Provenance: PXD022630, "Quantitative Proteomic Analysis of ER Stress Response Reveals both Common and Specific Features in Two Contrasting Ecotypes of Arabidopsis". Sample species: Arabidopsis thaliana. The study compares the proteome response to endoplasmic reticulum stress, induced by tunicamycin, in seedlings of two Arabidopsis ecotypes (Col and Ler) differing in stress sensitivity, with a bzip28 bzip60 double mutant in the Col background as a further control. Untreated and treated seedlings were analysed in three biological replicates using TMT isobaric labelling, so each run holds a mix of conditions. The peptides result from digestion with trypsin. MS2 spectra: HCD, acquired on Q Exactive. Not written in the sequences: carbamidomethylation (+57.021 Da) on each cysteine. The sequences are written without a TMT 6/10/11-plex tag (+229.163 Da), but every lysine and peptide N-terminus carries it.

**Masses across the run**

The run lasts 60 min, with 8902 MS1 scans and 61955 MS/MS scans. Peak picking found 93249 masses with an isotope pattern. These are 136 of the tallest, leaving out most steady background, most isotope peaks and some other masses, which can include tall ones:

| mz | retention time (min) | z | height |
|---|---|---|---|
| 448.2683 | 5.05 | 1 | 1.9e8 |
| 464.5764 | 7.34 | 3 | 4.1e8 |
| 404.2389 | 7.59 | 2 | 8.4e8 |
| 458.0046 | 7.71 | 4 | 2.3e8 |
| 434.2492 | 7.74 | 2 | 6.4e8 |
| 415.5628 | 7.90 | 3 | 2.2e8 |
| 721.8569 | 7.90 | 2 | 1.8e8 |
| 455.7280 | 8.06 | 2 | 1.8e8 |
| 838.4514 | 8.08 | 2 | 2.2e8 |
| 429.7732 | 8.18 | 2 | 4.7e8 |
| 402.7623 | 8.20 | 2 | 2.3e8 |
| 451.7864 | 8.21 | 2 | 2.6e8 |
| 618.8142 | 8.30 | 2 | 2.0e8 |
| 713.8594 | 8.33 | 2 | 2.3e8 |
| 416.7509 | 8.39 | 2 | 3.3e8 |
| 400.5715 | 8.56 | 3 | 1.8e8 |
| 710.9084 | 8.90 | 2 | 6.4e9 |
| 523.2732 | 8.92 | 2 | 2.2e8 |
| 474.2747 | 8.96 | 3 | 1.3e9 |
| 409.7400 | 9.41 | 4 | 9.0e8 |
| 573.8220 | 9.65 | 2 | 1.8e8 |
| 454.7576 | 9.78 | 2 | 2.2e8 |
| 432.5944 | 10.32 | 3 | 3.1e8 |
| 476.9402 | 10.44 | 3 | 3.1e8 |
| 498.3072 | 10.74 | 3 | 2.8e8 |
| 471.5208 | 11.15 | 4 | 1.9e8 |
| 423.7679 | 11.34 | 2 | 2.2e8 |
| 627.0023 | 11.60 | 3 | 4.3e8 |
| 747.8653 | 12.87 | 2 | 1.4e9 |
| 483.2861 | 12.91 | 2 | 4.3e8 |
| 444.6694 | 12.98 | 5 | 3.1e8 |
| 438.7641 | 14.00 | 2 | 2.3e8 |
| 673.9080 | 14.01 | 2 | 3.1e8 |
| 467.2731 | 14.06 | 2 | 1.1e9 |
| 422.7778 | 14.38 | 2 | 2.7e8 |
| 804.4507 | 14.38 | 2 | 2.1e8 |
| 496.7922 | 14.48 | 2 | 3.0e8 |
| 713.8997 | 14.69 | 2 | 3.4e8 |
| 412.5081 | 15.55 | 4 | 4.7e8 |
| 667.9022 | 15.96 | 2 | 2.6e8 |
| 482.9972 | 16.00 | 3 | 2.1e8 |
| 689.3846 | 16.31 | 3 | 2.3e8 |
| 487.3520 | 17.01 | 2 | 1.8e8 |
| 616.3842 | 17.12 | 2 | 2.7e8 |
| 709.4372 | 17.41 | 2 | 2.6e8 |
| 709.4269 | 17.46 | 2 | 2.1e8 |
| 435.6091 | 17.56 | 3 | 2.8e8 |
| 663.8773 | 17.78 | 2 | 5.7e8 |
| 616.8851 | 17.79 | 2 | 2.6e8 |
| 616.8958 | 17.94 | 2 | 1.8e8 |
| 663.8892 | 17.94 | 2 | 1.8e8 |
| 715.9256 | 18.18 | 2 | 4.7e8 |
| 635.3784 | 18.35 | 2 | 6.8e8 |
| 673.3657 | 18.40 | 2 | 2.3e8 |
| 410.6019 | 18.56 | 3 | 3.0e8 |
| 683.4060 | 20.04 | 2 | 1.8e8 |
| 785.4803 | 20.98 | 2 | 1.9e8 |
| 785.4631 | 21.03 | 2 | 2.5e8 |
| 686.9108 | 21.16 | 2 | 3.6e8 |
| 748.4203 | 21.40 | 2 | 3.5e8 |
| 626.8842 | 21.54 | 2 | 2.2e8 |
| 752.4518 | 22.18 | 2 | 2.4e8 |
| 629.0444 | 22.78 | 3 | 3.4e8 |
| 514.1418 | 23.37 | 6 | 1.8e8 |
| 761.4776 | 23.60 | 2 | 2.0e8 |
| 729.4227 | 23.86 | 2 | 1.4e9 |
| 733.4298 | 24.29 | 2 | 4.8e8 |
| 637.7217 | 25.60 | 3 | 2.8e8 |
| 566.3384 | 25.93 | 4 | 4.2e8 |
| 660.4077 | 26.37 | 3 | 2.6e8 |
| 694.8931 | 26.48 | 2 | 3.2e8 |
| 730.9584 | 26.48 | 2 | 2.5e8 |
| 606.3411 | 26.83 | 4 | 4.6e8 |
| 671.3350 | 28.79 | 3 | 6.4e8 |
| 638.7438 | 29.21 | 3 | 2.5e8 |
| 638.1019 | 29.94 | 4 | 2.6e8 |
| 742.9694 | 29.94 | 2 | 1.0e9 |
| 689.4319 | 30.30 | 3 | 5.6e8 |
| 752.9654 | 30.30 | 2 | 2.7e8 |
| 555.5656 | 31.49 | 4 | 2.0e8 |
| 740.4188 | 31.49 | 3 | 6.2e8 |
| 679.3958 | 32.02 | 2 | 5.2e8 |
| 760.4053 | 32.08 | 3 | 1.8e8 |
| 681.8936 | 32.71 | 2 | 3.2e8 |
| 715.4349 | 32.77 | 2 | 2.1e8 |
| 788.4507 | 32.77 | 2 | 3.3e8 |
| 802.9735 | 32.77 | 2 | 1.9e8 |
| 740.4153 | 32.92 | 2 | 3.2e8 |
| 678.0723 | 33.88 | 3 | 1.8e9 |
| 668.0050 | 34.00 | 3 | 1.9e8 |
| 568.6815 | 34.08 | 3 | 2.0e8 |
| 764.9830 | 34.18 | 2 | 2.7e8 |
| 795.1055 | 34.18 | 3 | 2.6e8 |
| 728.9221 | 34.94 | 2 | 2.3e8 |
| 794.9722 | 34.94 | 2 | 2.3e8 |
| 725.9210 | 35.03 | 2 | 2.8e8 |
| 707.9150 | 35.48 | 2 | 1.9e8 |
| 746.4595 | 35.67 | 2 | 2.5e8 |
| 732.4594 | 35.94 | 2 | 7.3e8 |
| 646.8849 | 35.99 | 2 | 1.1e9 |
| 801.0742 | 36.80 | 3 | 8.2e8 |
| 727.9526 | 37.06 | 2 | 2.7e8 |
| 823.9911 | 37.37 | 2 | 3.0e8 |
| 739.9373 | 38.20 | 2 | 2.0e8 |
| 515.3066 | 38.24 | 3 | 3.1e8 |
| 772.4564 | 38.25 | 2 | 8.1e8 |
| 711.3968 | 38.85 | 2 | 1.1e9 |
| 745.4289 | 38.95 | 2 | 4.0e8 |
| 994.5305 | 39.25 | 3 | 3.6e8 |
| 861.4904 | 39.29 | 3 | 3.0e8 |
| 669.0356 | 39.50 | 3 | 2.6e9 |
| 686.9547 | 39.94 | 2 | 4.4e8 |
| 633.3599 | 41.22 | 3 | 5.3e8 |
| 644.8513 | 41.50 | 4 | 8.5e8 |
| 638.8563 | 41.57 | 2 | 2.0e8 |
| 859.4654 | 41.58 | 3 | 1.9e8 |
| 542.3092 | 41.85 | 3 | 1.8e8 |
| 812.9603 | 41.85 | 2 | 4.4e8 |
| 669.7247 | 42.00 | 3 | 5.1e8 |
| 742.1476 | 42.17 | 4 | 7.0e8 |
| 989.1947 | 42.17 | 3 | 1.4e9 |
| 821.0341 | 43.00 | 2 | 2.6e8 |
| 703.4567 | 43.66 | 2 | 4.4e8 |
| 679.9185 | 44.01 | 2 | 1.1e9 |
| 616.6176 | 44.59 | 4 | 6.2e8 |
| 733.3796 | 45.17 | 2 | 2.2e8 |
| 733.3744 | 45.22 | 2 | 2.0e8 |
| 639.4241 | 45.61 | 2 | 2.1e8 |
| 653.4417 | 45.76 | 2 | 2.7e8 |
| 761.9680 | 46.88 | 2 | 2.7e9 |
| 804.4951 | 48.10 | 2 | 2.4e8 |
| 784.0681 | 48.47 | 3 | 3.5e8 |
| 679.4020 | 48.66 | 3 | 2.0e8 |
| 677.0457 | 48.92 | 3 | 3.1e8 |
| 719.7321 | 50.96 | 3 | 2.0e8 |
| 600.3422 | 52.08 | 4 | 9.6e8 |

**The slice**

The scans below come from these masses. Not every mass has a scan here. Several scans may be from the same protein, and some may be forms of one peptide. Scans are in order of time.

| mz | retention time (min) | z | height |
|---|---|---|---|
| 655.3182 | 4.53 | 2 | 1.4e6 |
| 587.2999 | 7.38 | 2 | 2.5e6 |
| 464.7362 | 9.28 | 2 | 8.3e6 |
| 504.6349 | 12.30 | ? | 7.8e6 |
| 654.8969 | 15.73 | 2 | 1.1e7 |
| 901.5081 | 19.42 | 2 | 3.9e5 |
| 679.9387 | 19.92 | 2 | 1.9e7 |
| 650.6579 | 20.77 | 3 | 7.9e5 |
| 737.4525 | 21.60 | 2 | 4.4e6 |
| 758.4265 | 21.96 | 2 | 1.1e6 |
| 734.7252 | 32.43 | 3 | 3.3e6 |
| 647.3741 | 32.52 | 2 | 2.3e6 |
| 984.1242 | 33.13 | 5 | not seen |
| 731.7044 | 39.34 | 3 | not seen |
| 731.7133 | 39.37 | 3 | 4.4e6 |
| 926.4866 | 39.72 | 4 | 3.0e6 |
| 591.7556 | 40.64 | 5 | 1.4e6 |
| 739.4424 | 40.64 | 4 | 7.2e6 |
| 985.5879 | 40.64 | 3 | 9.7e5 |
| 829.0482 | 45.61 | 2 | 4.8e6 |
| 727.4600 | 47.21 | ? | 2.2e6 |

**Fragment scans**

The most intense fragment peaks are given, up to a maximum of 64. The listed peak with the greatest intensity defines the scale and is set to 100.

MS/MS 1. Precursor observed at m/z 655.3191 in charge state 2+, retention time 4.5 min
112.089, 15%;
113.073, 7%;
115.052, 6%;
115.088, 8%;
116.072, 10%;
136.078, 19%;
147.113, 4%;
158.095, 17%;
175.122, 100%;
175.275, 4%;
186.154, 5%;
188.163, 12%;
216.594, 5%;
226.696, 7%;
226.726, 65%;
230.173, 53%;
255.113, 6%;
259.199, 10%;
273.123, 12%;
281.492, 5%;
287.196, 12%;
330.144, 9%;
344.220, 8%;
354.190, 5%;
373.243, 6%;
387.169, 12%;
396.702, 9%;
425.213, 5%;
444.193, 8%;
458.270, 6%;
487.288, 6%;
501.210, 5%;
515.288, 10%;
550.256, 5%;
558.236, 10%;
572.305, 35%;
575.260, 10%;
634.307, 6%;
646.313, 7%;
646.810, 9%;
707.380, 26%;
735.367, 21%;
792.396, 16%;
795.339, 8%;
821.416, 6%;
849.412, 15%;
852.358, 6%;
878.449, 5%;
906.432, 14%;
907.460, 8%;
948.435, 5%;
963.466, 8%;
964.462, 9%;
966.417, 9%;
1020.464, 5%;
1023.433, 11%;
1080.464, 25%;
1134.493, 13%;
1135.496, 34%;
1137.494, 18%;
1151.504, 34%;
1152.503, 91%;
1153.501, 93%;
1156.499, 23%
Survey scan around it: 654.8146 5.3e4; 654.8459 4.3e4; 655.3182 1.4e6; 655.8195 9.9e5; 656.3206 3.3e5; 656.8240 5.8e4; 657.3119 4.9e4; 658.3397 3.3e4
Matched peaks:
  175.122 y1 +R
  575.260 y7
  795.339 y9 +GY
  852.358 y10 +G
  966.417 y12 +GG
  1023.433 y13 +G
  287.196 b1 +G
  344.220 b2 +G
  458.270 b4 +GG
  515.288 b5 +G
  572.305 b6 +G
  735.367 b7 +Y
  792.396 b8 +G
  849.412 b9 +G
  906.432 b10 +G
  963.466 b11 +G
  1020.464 b12 +G
  1135.496 b13 +D
  158.095 y1-NH3
  273.123 y2-NH3
  330.144 y3-NH3
  387.169 y4-NH3
  444.193 y5-NH3
  501.210 y6-NH3
  558.236 y7-NH3
  259.199 a1
  373.243 a3
  487.288 a5
  707.380 a7
  821.416 a9
  878.449 a10
  646.313 parent-H2O++
  646.810 parent-NH3++
  115.052 int GG
  112.089 Imm-R-NH3
  136.078 Imm-Y
  230.173 cleaved tag
  964.462 b11 iso1
Assignment: GGGGGGYGGGGGDR
Match confidence: confident, 99%
Close rivals: none in contention

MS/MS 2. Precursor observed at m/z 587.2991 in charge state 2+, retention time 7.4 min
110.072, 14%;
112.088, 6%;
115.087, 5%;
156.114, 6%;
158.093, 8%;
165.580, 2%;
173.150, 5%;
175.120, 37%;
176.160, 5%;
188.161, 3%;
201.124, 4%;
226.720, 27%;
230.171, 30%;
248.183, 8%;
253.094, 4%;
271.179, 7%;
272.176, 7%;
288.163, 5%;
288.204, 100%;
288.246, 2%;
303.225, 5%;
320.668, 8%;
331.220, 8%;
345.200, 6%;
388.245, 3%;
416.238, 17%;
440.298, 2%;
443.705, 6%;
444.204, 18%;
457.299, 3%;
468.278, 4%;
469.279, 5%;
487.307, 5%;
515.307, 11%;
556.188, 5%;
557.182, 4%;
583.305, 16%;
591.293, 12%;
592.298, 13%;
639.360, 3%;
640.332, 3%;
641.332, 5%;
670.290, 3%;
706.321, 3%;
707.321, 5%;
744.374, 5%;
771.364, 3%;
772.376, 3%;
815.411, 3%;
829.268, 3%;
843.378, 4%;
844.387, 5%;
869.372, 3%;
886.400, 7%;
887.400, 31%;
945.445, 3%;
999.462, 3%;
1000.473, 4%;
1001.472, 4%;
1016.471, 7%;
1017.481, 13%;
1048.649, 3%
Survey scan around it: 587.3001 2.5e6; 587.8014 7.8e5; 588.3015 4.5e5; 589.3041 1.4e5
Matched peaks:
  175.120 y1 +R
  288.204 y2 +L
  591.293 y5 +GMD
  706.321 y6 +D
  843.378 y7 +H
  331.220 b1 +T
  468.278 b2 +H
  583.305 b3 +D
  640.332 b4 +G
  320.668 b4++
  771.364 b5 +M
  886.400 b6 +D
  443.705 b6++
  999.462 b7 +L
  158.093 y1-NH3
  271.179 y2-NH3
  303.225 a1
  253.094 int HD
  110.072 Imm-H
  112.088 Imm-R-NH3
  230.171 cleaved tag
Assignment: THDGMDLR
Match confidence: fairly confident, 90%
Close rivals: none in contention

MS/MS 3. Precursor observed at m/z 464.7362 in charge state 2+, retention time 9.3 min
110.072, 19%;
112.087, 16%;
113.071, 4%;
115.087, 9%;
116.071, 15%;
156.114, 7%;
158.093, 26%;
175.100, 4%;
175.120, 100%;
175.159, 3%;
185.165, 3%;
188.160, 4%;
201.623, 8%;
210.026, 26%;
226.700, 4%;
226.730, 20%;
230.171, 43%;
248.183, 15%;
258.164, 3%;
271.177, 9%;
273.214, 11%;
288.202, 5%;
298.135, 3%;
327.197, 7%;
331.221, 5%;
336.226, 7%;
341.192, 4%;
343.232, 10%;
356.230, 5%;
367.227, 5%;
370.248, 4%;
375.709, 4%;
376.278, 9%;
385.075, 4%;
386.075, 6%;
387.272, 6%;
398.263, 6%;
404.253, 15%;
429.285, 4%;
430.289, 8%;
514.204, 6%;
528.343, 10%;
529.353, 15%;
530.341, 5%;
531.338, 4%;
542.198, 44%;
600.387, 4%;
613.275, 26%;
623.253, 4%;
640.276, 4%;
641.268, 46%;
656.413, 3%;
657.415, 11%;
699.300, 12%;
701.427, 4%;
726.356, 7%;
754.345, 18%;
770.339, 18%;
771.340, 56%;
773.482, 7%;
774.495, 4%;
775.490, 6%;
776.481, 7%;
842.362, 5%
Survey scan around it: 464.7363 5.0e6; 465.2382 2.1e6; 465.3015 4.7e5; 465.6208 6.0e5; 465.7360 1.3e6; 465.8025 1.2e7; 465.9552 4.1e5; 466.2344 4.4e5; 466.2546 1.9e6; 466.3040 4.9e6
Matched peaks: -
Assignment: unassigned

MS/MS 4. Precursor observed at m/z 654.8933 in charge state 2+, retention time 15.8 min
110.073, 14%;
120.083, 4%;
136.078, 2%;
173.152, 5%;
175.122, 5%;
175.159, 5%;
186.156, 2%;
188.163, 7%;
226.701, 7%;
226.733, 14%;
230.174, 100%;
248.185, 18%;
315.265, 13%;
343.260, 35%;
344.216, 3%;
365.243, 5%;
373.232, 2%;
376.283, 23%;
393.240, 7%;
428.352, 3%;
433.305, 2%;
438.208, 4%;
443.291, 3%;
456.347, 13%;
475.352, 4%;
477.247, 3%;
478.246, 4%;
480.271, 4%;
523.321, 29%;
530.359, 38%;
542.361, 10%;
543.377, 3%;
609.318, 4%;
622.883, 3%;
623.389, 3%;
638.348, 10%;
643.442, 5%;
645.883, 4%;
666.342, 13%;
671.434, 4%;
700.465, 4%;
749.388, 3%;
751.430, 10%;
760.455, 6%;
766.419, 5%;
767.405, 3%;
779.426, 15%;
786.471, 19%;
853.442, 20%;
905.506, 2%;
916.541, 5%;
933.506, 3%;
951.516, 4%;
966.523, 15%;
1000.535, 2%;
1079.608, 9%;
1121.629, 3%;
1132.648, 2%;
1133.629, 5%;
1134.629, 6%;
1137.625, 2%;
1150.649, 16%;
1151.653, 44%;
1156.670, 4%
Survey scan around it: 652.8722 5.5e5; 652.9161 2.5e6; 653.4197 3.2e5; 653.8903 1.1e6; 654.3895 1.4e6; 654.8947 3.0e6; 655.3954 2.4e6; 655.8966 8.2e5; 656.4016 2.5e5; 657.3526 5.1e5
Matched peaks:
  376.283 y1 +K
  433.305 y2 +G
  530.359 y3 +P
  643.442 y4 +L
  700.465 y5 +G
  916.541 y7 +SE
  393.240 b1 +Y
  480.271 b2 +S
  609.318 b3 +E
  666.342 b4 +G
  779.426 b5 +L
  933.506 b7 +PG
  365.243 a1
  638.348 a4
  751.430 a5
  905.506 a7
  645.883 parent-H2O++
  136.078 Imm-Y
  230.174 cleaved tag
Assignment: YSEGLPGK
Match confidence: confident, 99%
Close rivals: none in contention

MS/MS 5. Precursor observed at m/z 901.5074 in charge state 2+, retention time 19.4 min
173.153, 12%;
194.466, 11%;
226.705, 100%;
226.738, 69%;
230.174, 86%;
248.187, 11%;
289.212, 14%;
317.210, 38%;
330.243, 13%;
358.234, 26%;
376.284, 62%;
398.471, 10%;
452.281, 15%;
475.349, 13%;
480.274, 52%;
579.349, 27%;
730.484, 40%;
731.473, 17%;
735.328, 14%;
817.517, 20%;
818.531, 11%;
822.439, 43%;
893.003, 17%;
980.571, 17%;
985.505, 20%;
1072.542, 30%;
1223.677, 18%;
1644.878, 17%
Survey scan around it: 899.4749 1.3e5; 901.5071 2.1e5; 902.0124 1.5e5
Matched peaks:
  376.284 y1 +K
  475.349 y2 +V
  730.484 y5 +PSA
  817.517 y6 +S
  1223.677 y9 +NEY
  317.210 b1 +S
  480.274 b2 +Y
  579.349 b3 +V
  822.439 b5 +NE
  985.505 b6 +Y
  1072.542 b7 +S
  289.212 a1
  452.281 a2
  893.003 parent-NH3++
  230.174 cleaved tag
  818.531 y6 iso1
Assignment: SYVNEYSPSAVK
Match confidence: confident, 99%
Close rivals: none in contention

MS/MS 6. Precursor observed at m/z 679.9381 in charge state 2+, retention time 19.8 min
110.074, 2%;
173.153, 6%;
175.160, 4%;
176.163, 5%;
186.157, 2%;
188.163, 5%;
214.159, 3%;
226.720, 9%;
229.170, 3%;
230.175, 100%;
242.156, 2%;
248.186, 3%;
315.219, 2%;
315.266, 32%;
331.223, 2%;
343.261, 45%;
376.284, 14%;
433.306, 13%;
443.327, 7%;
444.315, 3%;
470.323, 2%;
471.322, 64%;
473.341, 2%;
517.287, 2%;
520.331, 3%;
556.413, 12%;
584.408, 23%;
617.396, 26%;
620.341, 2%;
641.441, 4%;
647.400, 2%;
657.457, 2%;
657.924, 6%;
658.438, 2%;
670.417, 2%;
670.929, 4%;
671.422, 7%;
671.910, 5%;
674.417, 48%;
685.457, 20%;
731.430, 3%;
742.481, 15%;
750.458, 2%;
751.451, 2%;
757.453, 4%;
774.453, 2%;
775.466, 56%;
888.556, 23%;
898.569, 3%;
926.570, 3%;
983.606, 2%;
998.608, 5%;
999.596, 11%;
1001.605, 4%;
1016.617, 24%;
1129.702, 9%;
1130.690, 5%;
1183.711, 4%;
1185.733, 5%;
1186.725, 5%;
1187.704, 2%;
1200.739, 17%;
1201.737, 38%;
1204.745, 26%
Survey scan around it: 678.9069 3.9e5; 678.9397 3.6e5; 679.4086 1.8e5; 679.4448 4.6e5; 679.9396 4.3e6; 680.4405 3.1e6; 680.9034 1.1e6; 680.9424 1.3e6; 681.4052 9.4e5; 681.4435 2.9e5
Matched peaks:
  376.284 y1 +K
  433.306 y2 +G
  617.396 y4 +PS
  674.417 y5 +G
  775.466 y6 +T
  888.556 y7 +I
  1016.617 y8 +Q
  343.261 b1 +I
  471.322 b2 +Q
  584.408 b3 +I
  685.457 b4 +T
  742.481 b5 +G
  926.570 b7 +PS
  757.453 y6-H2O
  998.608 y8-H2O
  999.596 y8-NH3
  315.266 a1
  443.327 a2
  556.413 a3
  657.457 a4
  898.569 a7
  670.929 parent-H2O++
  671.422 parent-NH3++
  214.159 int QI-CO
  242.156 int QI
  230.175 cleaved tag
Assignment: IQITGPSGK
Match confidence: confident, 99%
Close rivals: none in contention

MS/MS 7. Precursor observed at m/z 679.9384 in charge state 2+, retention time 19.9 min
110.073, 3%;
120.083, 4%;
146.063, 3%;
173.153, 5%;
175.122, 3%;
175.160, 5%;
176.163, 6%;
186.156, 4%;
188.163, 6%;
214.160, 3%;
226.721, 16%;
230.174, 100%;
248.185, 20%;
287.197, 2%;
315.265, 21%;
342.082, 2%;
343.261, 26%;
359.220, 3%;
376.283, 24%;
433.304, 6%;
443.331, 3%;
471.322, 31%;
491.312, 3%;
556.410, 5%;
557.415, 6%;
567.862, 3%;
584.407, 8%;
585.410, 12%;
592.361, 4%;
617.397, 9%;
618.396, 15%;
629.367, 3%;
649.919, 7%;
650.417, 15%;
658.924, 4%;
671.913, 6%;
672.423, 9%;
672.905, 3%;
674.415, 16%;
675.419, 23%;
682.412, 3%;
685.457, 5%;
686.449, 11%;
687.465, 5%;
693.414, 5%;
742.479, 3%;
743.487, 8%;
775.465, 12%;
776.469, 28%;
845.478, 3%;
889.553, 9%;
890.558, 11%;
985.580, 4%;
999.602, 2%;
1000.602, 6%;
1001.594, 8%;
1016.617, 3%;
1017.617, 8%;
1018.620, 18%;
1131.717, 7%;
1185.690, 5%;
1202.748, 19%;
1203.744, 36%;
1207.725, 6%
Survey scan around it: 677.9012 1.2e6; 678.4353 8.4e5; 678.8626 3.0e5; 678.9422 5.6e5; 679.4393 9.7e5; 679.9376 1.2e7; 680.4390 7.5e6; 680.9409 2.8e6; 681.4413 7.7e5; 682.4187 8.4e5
The same precursor as scan 6 and at about the same time. Shared peaks include that scan's b4, b5, y1, y2, y4, y5, y6 and y8.
Matched peaks:
  376.283 y1 +K
  433.304 y2 +G
  617.397 y4 +PS
  674.415 y5 +G
  775.465 y6 +T
  1016.617 y8 +QI
  343.261 b1 +I
  471.322 b2 +Q
  584.407 b3 +I
  685.457 b4 +T
  742.479 b5 +G
  315.265 a1
  443.331 a2
  556.410 a3
  230.174 cleaved tag
Assignment: IQITGPSGK
Match confidence: confident, 99%
Close rivals: none in contention

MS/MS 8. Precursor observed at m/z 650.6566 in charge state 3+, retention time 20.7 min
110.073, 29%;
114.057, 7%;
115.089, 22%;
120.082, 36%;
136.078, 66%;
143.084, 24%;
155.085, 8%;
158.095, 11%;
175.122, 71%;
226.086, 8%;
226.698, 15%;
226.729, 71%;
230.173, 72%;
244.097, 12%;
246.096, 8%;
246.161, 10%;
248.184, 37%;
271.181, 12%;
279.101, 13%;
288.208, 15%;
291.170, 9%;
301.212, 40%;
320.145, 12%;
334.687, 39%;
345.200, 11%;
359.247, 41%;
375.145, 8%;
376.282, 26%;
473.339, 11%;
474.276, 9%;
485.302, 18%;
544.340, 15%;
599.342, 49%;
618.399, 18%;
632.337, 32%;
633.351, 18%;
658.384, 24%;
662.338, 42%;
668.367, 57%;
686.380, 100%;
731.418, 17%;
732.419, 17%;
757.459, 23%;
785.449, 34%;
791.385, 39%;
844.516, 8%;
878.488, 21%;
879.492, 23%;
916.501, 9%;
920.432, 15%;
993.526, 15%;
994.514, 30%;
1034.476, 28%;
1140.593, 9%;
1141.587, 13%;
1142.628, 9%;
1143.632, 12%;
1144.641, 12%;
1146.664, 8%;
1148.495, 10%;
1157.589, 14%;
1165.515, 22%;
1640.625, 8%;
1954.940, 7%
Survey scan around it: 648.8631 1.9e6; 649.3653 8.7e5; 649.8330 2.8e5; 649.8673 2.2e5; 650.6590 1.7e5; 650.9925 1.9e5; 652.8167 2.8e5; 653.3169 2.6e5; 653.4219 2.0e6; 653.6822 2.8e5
Matched peaks:
  175.122 y1 +R
  246.161 y2 +A
  359.247 y3 +L
  474.276 y4 +D
  662.338 y6 +GM
  791.385 y7 +E
  920.432 y8 +E
  1034.476 y9 +N
  1165.515 y10 +M
  301.212 b1 +A
  485.302 b3 +PS
  599.342 b4 +N
  686.380 b5 +S
  785.449 b6 +V
  916.501 b7 +M
  158.095 y1-NH3
  1148.495 y10-NH3
  668.367 b5-H2O
  658.384 a5
  757.459 a6
  226.086 int NE-H2O
  244.097 int NE
  246.096 int MN
  375.145 int MNE
  230.173 cleaved tag
Assignment: APSNSVMNEEGMDLAR
Match confidence: confident, 99%
Close rivals: none in contention

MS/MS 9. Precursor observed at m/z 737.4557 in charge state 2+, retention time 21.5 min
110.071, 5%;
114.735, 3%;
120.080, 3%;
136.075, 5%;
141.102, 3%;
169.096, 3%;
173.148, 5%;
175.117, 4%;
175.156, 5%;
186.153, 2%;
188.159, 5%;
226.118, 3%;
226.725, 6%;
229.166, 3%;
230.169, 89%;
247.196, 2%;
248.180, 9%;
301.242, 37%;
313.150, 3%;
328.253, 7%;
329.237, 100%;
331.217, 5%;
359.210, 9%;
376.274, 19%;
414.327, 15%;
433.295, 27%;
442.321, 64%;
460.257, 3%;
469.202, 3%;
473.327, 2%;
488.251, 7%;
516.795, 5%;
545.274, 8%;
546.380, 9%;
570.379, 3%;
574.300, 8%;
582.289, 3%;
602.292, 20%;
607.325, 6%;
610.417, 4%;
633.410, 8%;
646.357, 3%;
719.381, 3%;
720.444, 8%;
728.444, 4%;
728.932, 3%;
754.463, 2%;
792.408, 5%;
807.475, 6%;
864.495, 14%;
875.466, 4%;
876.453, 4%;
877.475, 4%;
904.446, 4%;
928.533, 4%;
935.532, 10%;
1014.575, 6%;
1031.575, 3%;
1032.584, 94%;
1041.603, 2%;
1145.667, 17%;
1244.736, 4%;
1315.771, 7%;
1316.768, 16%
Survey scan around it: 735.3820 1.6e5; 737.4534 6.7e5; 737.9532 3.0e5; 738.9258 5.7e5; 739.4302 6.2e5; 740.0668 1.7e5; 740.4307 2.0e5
Matched peaks:
  376.274 y1 +K
  433.295 y2 +G
  546.380 y3 +I
  633.410 y4 +S
  720.444 y5 +S
  807.475 y6 +S
  864.495 y7 +G
  935.532 y8 +A
  1032.584 y9 +P
  516.795 y9++
  1145.667 y10 +I
  329.237 b1 +V
  442.321 b2 +I
  754.463 b6
  928.533 b8 +SS
  1041.603 b9 +I
  1014.575 y9-H2O
  301.242 a1
  414.327 a2
  728.444 parent-H2O++
  728.932 parent-NH3++
  141.102 int PA-CO
  169.096 int PA
  226.118 int PAG
  313.150 int PAGS
  230.169 cleaved tag
Assignment: VIPAGSSSIGK
Match confidence: fairly confident, 90%
Close rivals: none in contention

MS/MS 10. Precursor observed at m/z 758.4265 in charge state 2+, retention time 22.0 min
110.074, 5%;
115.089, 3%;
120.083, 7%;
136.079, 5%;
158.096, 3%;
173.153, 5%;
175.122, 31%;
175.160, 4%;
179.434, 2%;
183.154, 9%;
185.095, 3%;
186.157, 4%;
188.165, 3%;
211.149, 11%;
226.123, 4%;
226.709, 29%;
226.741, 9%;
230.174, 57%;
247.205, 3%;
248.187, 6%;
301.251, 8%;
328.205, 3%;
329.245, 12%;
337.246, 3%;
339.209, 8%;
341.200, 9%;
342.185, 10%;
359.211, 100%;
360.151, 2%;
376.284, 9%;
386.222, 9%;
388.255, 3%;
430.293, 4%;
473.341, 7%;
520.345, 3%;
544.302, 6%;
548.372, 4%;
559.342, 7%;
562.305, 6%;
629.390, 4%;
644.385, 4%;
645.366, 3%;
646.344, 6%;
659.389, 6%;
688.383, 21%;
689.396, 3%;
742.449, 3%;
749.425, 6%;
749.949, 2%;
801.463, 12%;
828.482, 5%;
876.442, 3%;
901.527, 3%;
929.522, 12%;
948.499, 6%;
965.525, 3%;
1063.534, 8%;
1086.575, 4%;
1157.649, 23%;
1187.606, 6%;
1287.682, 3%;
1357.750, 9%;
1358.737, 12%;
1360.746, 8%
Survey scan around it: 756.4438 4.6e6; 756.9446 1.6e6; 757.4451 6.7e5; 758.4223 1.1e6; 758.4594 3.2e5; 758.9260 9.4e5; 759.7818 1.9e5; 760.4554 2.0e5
Matched peaks:
  175.122 y1 +R
  359.211 y3 +PS
  828.482 y7
  1086.575 y9 +EE
  1187.606 y10 +T
  329.245 b1 +V
  430.293 b2 +T
  559.342 b3 +E
  688.383 b4 +E
  801.463 b5 +I
  929.522 b6 +Q
  1157.649 b8 +LD
  158.096 y1-NH3
  341.200 y3-H2O
  342.185 y3-NH3
  301.251 a1
  901.527 a6
  749.425 parent-H2O++
  185.095 int PS
  360.151 int TEE
  230.174 cleaved tag
  689.396 b4 iso1
Assignment: VTEEIQLDPSR
Match confidence: confident, 99%
Close rivals: none in contention

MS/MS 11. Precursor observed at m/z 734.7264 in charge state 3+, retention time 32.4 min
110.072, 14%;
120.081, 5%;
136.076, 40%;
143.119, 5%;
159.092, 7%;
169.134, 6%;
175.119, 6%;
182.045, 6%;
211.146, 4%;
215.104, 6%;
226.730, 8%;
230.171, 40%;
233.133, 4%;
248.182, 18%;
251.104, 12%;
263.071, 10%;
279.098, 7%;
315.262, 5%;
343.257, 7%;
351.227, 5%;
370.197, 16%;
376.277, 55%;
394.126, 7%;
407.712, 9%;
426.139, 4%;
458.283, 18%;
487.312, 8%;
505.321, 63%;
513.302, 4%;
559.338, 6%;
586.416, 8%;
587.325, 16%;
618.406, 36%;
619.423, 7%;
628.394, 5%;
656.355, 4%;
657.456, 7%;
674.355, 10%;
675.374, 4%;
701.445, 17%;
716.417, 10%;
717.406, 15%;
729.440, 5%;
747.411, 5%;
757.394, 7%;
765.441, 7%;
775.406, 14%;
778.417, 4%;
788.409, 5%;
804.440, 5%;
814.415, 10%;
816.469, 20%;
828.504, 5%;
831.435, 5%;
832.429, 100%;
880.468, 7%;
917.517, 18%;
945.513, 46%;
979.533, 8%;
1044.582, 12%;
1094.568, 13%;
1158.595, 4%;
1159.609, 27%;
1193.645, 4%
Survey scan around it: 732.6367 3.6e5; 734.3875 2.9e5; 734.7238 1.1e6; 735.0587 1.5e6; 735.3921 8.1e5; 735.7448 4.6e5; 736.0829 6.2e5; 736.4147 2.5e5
Matched peaks:
  376.277 y1 +K
  505.321 y2 +E
  618.406 y3 +L
  765.441 y4 +M[+15.9949]
  880.468 y5 +D
  343.257 b1 +L
  458.283 b2 +D
  587.325 b3 +E
  674.355 b4 +S
  775.406 b5 +T
  832.429 b6 +G
  945.513 b7 +I
  1044.582 b8 +V
  1159.609 b9 +D
  487.312 y2-H2O
  701.445 y4-CH4SO
  816.469 y5-CH4SO
  979.533 y6-CH4SO
  1094.568 y7-CH4SO
  1193.645 y8-CH4SO
  656.355 b4-H2O
  757.394 b5-H2O
  814.415 b6-H2O
  315.262 a1
  747.411 a5
  804.440 a6
  917.517 a7
  215.104 int VD
  251.104 int DY-CO
  263.071 int DM[+15.9949]
  279.098 int DY
  394.126 int DYD
  426.139 int YDM[+15.9949]
  136.076 Imm-Y
  230.171 cleaved tag
Assignment: LDESTGIVDYDM[+15.9949]LEK
Match confidence: confident, 99%
Close rivals: none in contention

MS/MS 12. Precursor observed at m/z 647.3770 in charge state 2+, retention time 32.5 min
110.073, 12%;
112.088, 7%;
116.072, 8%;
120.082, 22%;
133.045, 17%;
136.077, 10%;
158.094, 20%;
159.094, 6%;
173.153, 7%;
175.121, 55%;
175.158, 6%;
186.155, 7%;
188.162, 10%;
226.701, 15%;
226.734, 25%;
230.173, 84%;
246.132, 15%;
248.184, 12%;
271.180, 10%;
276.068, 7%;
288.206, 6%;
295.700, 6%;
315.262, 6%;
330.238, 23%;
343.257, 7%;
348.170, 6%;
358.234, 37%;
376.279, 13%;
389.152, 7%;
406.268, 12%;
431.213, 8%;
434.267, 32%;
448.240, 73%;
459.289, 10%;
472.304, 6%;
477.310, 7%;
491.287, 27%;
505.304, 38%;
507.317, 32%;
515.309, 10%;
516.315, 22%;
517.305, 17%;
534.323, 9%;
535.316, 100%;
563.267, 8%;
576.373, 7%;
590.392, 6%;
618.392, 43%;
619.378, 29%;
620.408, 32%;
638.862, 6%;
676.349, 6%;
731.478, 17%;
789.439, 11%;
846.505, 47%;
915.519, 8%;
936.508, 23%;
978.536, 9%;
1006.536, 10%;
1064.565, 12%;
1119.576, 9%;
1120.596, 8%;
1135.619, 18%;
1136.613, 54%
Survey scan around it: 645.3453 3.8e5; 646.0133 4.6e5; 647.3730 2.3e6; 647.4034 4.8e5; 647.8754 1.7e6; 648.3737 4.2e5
Matched peaks:
  175.121 y1 +R
  288.206 y2 +L
  448.240 y3 +C
  563.267 y4 +D
  676.349 y5 +L
  789.439 y6 +I
  936.508 y7 +F
  358.234 b1 +Q
  505.304 b2 +F
  618.392 b3 +I
  731.478 b4 +L
  846.505 b5 +D
  1006.536 b6 +C
  158.094 y1-NH3
  271.180 y2-NH3
  431.213 y3-NH3
  330.238 a1
  477.310 a2
  590.392 a3
  978.536 a6
  638.862 parent-NH3++
  389.152 int LDC
  112.088 Imm-R-NH3
  120.082 Imm-F
  133.045 Imm-C(cam)
  230.173 cleaved tag
  159.094 y1-NH3 iso1
Assignment: QFILDCLR
Match confidence: confident, 99%
Close rivals: none in contention

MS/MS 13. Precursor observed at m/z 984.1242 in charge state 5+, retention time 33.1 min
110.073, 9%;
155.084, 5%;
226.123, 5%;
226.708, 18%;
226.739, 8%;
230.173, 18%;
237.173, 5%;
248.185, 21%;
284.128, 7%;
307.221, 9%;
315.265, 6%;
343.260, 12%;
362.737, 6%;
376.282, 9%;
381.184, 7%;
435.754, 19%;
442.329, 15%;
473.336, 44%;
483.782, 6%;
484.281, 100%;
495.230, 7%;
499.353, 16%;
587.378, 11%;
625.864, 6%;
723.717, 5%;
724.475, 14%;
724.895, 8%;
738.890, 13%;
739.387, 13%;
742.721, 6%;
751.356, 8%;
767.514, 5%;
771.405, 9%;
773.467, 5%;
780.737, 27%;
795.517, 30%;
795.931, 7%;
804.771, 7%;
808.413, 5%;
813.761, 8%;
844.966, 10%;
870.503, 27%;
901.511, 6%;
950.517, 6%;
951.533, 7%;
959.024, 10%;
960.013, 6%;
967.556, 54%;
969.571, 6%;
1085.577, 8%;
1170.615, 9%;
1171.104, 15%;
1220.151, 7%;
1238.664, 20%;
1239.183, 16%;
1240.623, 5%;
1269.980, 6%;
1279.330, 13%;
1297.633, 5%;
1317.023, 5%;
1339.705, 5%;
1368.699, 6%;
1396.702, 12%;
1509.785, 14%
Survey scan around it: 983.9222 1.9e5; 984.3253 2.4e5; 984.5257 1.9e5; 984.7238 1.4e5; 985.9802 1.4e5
Matched peaks:
  376.282 y1 +K
  473.336 y2 +P
  237.173 y2++
  587.378 y3 +N
  870.503 y6 +PGE
  435.754 y6++
  967.556 y7 +P
  484.281 y7++
  1279.330 b31+++
  1317.023 b32+++ +I
  226.123 int APG
  284.128 int PGE
  381.184 int PPGE
  495.230 int PPGEN
  110.073 Imm-H
  230.173 cleaved tag
Assignment: VVGPKAPGETCHIVIDHDGN[+0.9840]LPYWEGQSYGVIPPGENPK with an M+1 precursor
Match confidence: doubtful, 30%
Close rivals: VVGPKAPGETCHIVIDHDGNLPYWEGQSYGVIPPGENPK with an M+2 precursor [doubtful, 20%]; VVGPKAPGETCHIVIDHDGNLPYWEGQ[+0.9840]SYGVIPPGENPK with an M+1 precursor [doubtful, 10%]

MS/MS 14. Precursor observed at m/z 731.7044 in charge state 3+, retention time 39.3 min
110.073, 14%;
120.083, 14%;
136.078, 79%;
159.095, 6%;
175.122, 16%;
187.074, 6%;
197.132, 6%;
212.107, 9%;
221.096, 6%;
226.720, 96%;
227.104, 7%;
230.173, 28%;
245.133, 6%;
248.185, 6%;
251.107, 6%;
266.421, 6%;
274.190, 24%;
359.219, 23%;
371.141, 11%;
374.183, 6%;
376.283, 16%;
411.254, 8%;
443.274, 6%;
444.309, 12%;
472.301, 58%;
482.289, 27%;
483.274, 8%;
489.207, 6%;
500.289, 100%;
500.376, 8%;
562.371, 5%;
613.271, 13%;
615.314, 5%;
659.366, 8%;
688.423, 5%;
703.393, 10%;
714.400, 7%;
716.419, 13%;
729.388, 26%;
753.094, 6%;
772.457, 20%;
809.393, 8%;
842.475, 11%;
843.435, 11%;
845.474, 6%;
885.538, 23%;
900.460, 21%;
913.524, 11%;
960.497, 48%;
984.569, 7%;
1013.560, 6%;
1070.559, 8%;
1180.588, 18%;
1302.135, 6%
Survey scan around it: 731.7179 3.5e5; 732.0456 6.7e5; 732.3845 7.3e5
Matched peaks:
  175.122 y1 +R
  274.190 y2 +V
  500.289 y4 +PE
  615.314 y5 +D
  714.400 y6 +V
  843.435 y7 +E
  900.460 y8 +G
  1013.560 y9 +L
  1070.559 y10 +G
  359.219 b1 +E
  472.301 b2 +I
  716.419 b4 +PF
  845.474 b5 +E
  960.497 b6 +D
  1180.588 b8 +YG
  482.289 y4-H2O
  444.309 a2
  688.423 a4
  187.074 int GE
  221.096 int YG
  227.104 int PE
  245.133 int PF
  489.207 int PFED
  120.083 Imm-F
  136.078 Imm-Y
  230.173 cleaved tag
Assignment: EIPFEDYGLGEVDPEVR
Match confidence: fairly confident, 90%
Close rivals: none in contention

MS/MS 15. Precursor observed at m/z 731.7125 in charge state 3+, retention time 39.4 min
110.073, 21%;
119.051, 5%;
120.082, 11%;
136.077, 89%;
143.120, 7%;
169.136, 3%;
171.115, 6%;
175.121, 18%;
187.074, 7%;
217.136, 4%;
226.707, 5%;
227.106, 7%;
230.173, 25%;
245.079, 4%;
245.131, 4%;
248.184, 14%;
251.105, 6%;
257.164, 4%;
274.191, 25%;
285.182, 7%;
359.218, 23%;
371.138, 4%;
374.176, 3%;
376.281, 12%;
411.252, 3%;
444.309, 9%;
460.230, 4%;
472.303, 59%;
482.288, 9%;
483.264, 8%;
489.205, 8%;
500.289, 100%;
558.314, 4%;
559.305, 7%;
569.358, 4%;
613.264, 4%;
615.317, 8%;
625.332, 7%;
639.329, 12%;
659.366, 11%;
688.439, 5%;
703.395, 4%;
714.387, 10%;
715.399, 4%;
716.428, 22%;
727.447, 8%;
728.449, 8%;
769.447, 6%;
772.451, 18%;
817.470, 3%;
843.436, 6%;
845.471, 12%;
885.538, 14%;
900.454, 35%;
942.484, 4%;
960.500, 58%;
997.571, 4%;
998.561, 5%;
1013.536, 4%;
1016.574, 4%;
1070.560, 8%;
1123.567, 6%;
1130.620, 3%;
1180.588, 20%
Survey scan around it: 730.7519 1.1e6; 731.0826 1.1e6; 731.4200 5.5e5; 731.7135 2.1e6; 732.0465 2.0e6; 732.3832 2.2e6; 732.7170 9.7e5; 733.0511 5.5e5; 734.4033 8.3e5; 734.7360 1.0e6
The same precursor as scan 14 and at about the same time. The peaks in common include that scan's y1, y2, y4, y5, y6, y7, y8 and y10.
Matched peaks:
  175.121 y1 +R
  274.191 y2 +V
  500.289 y4 +PE
  615.317 y5 +D
  714.387 y6 +V
  843.436 y7 +E
  900.454 y8 +G
  1013.536 y9 +L
  1070.560 y10 +G
  359.218 b1 +E
  472.303 b2 +I
  569.358 b3 +P
  716.428 b4 +F
  845.471 b5 +E
  960.500 b6 +D
  1123.567 b7 +Y
  1180.588 b8 +G
  257.164 y2-NH3
  483.264 y4-NH3
  942.484 b6-H2O
  444.309 a2
  688.439 a4
  817.470 a5
  143.120 int GL-CO
  171.115 int GL
  187.074 int GE
  217.136 int PF-CO
  227.106 int PE
  245.079 int ED
  245.131 int PF
  374.176 int PFE
  489.205 int PFED
  120.082 Imm-F
  136.077 Imm-Y
  230.173 cleaved tag
  715.399 y6 iso1
Assignment: EIPFEDYGLGEVDPEVR
Match confidence: confident, 99%
Close rivals: none in contention

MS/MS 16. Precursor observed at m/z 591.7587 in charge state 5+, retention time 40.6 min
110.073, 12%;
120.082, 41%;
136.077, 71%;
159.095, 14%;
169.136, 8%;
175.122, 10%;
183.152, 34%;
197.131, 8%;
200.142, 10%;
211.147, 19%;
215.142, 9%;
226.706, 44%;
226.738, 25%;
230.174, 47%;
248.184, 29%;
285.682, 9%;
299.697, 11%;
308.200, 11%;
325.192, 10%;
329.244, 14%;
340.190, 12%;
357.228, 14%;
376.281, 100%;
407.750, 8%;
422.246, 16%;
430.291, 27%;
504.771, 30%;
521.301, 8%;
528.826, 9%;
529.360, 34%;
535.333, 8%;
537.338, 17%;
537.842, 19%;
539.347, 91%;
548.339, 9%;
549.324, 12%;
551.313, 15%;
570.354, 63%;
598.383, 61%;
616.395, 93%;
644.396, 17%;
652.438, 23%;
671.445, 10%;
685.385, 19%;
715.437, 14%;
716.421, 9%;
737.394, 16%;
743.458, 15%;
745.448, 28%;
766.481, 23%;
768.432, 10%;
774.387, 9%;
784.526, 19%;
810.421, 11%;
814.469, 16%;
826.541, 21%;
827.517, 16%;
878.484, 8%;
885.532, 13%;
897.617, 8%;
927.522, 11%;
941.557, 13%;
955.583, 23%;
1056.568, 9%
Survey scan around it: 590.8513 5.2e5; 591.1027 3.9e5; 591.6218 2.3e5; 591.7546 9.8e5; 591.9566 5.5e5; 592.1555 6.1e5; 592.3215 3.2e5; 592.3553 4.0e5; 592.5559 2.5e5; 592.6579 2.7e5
Matched peaks:
  376.281 y1 +K
  539.347 y2 +Y
  652.438 y3 +L
  766.481 y4 +N
  537.338 y7++ +PPL
  548.339 y10+++ +PKD
  329.244 b1 +V
  430.291 b2 +T
  529.360 b3 +V
  616.395 b4 +S
  826.541 b6 +PI
  955.583 b7 +E
  941.557 b13++
  528.826 y7-NH3++
  598.383 b4-H2O
  183.152 int PI-CO
  211.147 int PI
  308.200 int PPL
  325.192 int PLN
  340.190 int PIE
  422.246 int PPLN
  535.333 int PPLNL
  570.354 int DPK
  685.385 int DPKD
  136.077 Imm-Y
  230.174 cleaved tag
  537.842 y7++ iso1
Assignment: VTVSPIELEDPKDPPLNLYK
Match confidence: confident, 99%
Close rivals: none in contention

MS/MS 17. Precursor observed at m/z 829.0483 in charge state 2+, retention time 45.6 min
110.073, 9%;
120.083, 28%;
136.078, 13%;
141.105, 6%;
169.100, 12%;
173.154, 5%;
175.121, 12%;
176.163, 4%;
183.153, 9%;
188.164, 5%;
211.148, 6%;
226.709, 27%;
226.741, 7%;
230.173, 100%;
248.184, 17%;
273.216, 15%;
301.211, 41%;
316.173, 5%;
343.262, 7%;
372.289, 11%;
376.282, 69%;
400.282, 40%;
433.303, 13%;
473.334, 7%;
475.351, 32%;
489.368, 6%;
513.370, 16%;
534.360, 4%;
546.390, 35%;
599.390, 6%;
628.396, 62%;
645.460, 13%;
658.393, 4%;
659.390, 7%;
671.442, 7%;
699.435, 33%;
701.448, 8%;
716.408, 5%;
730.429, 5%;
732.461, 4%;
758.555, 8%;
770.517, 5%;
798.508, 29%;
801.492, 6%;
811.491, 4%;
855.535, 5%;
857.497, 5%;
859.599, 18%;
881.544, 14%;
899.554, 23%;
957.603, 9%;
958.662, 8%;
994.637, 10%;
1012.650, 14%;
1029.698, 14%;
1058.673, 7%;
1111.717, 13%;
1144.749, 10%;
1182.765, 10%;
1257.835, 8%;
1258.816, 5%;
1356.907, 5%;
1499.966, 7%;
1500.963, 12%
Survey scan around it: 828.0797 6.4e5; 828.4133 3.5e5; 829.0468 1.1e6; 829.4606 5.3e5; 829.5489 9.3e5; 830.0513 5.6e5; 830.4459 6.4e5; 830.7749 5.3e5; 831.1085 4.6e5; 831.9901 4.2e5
Matched peaks:
  376.282 y1 +K
  475.351 y2 +V
  546.390 y3 +A
  645.460 y4 +V
  758.555 y5 +L
  859.599 y6 +T
  958.662 y7 +V
  1029.698 y8 +A
  1144.749 y9 +D
  1257.835 y10 +L
  1356.907 y11 +V
  301.211 b1 +A
  400.282 b2 +V
  513.370 b3 +L
  628.396 b4 +D
  699.435 b5 +A
  798.508 b6 +V
  899.554 b7 +T
  1012.650 b8 +L
  1111.717 b9 +V
  1182.765 b10 +A
  881.544 b7-H2O
  994.637 b8-H2O
  273.216 a1
  372.289 a2
  671.442 a5
  770.517 a6
  230.173 cleaved tag
Assignment: AVLDAVTLVAVK
Match confidence: confident, 99%
Close rivals: none in contention

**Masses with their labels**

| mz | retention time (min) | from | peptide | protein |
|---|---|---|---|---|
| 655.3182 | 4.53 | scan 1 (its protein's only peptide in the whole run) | GGGGGGYGGGGGDR | TAF15B (rests on one peptide) |
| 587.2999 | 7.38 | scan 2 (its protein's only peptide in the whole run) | THDGMDLR | GDI1 (rests on one peptide) |
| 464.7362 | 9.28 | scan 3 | unlabelled | - |
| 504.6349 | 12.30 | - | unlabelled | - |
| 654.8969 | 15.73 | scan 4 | YSEGLPGK | SHM3 |
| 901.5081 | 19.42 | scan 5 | SYVNEYSPSAVK | RLK902 |
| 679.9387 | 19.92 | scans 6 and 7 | IQITGPSGK | RFNR2 |
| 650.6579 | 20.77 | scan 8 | APSNSVMNEEGMDLAR | RLK902 |
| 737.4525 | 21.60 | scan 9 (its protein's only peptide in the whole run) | VIPAGSSSIGK | RPS11B (rests on one peptide) |
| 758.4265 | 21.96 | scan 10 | VTEEIQLDPSR | ISA1 |
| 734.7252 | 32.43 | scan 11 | LDESTGIVDYDM[+15.9949]LEK | SHM3 |
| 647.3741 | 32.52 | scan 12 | QFILDCLR | ISA1 |
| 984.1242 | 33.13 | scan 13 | VVGPKAPGETCHIVIDHDGN[+0.9840]LPYWEGQSYGVIPPGENPK with an M+1 precursor (only a guess) | RFNR2, if the peptide is right |
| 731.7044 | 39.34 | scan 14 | EIPFEDYGLGEVDPEVR | SHM3 |
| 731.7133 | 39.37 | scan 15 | EIPFEDYGLGEVDPEVR | SHM3 |
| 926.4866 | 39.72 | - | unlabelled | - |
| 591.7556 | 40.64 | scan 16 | VTVSPIELEDPKDPPLNLYK | RFNR2 |
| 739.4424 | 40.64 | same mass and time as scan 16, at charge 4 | VTVSPIELEDPKDPPLNLYK | RFNR2 |
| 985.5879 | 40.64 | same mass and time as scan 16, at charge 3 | VTVSPIELEDPKDPPLNLYK | RFNR2 |
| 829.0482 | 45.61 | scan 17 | AVLDAVTLVAVK | RLK902 |
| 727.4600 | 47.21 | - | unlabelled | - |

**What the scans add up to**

- Scans 4, 11, 14 and 15: 3 peptides of Serine hydroxymethyltransferase 3, chloroplastic (SHM3, Q94JQ3). These scans cover residues 75-91, 130-137 and 231-245 of its 529 residues.
- Scans 5, 8 and 17: 3 peptides of Probable inactive receptor kinase RLK902 (RLK902, Q9LVI6). These scans cover residues 325-336, 382-393 and 560-575 of its 647 residues.
- Scans 6, 7 and 16: 2 peptides of Ferredoxin--NADP reductase, root isozyme 2, chloroplastic (RFNR2, Q9S9P8). These scans cover residues 76-95 and 213-221 of its 382 residues. Scan 13 may belong here too.
- Scans 10 and 12: 2 peptides of Isoamylase 1, chloroplastic (ISA1, O04196). These scans cover residues 113-123 and 389-396 of its 783 residues.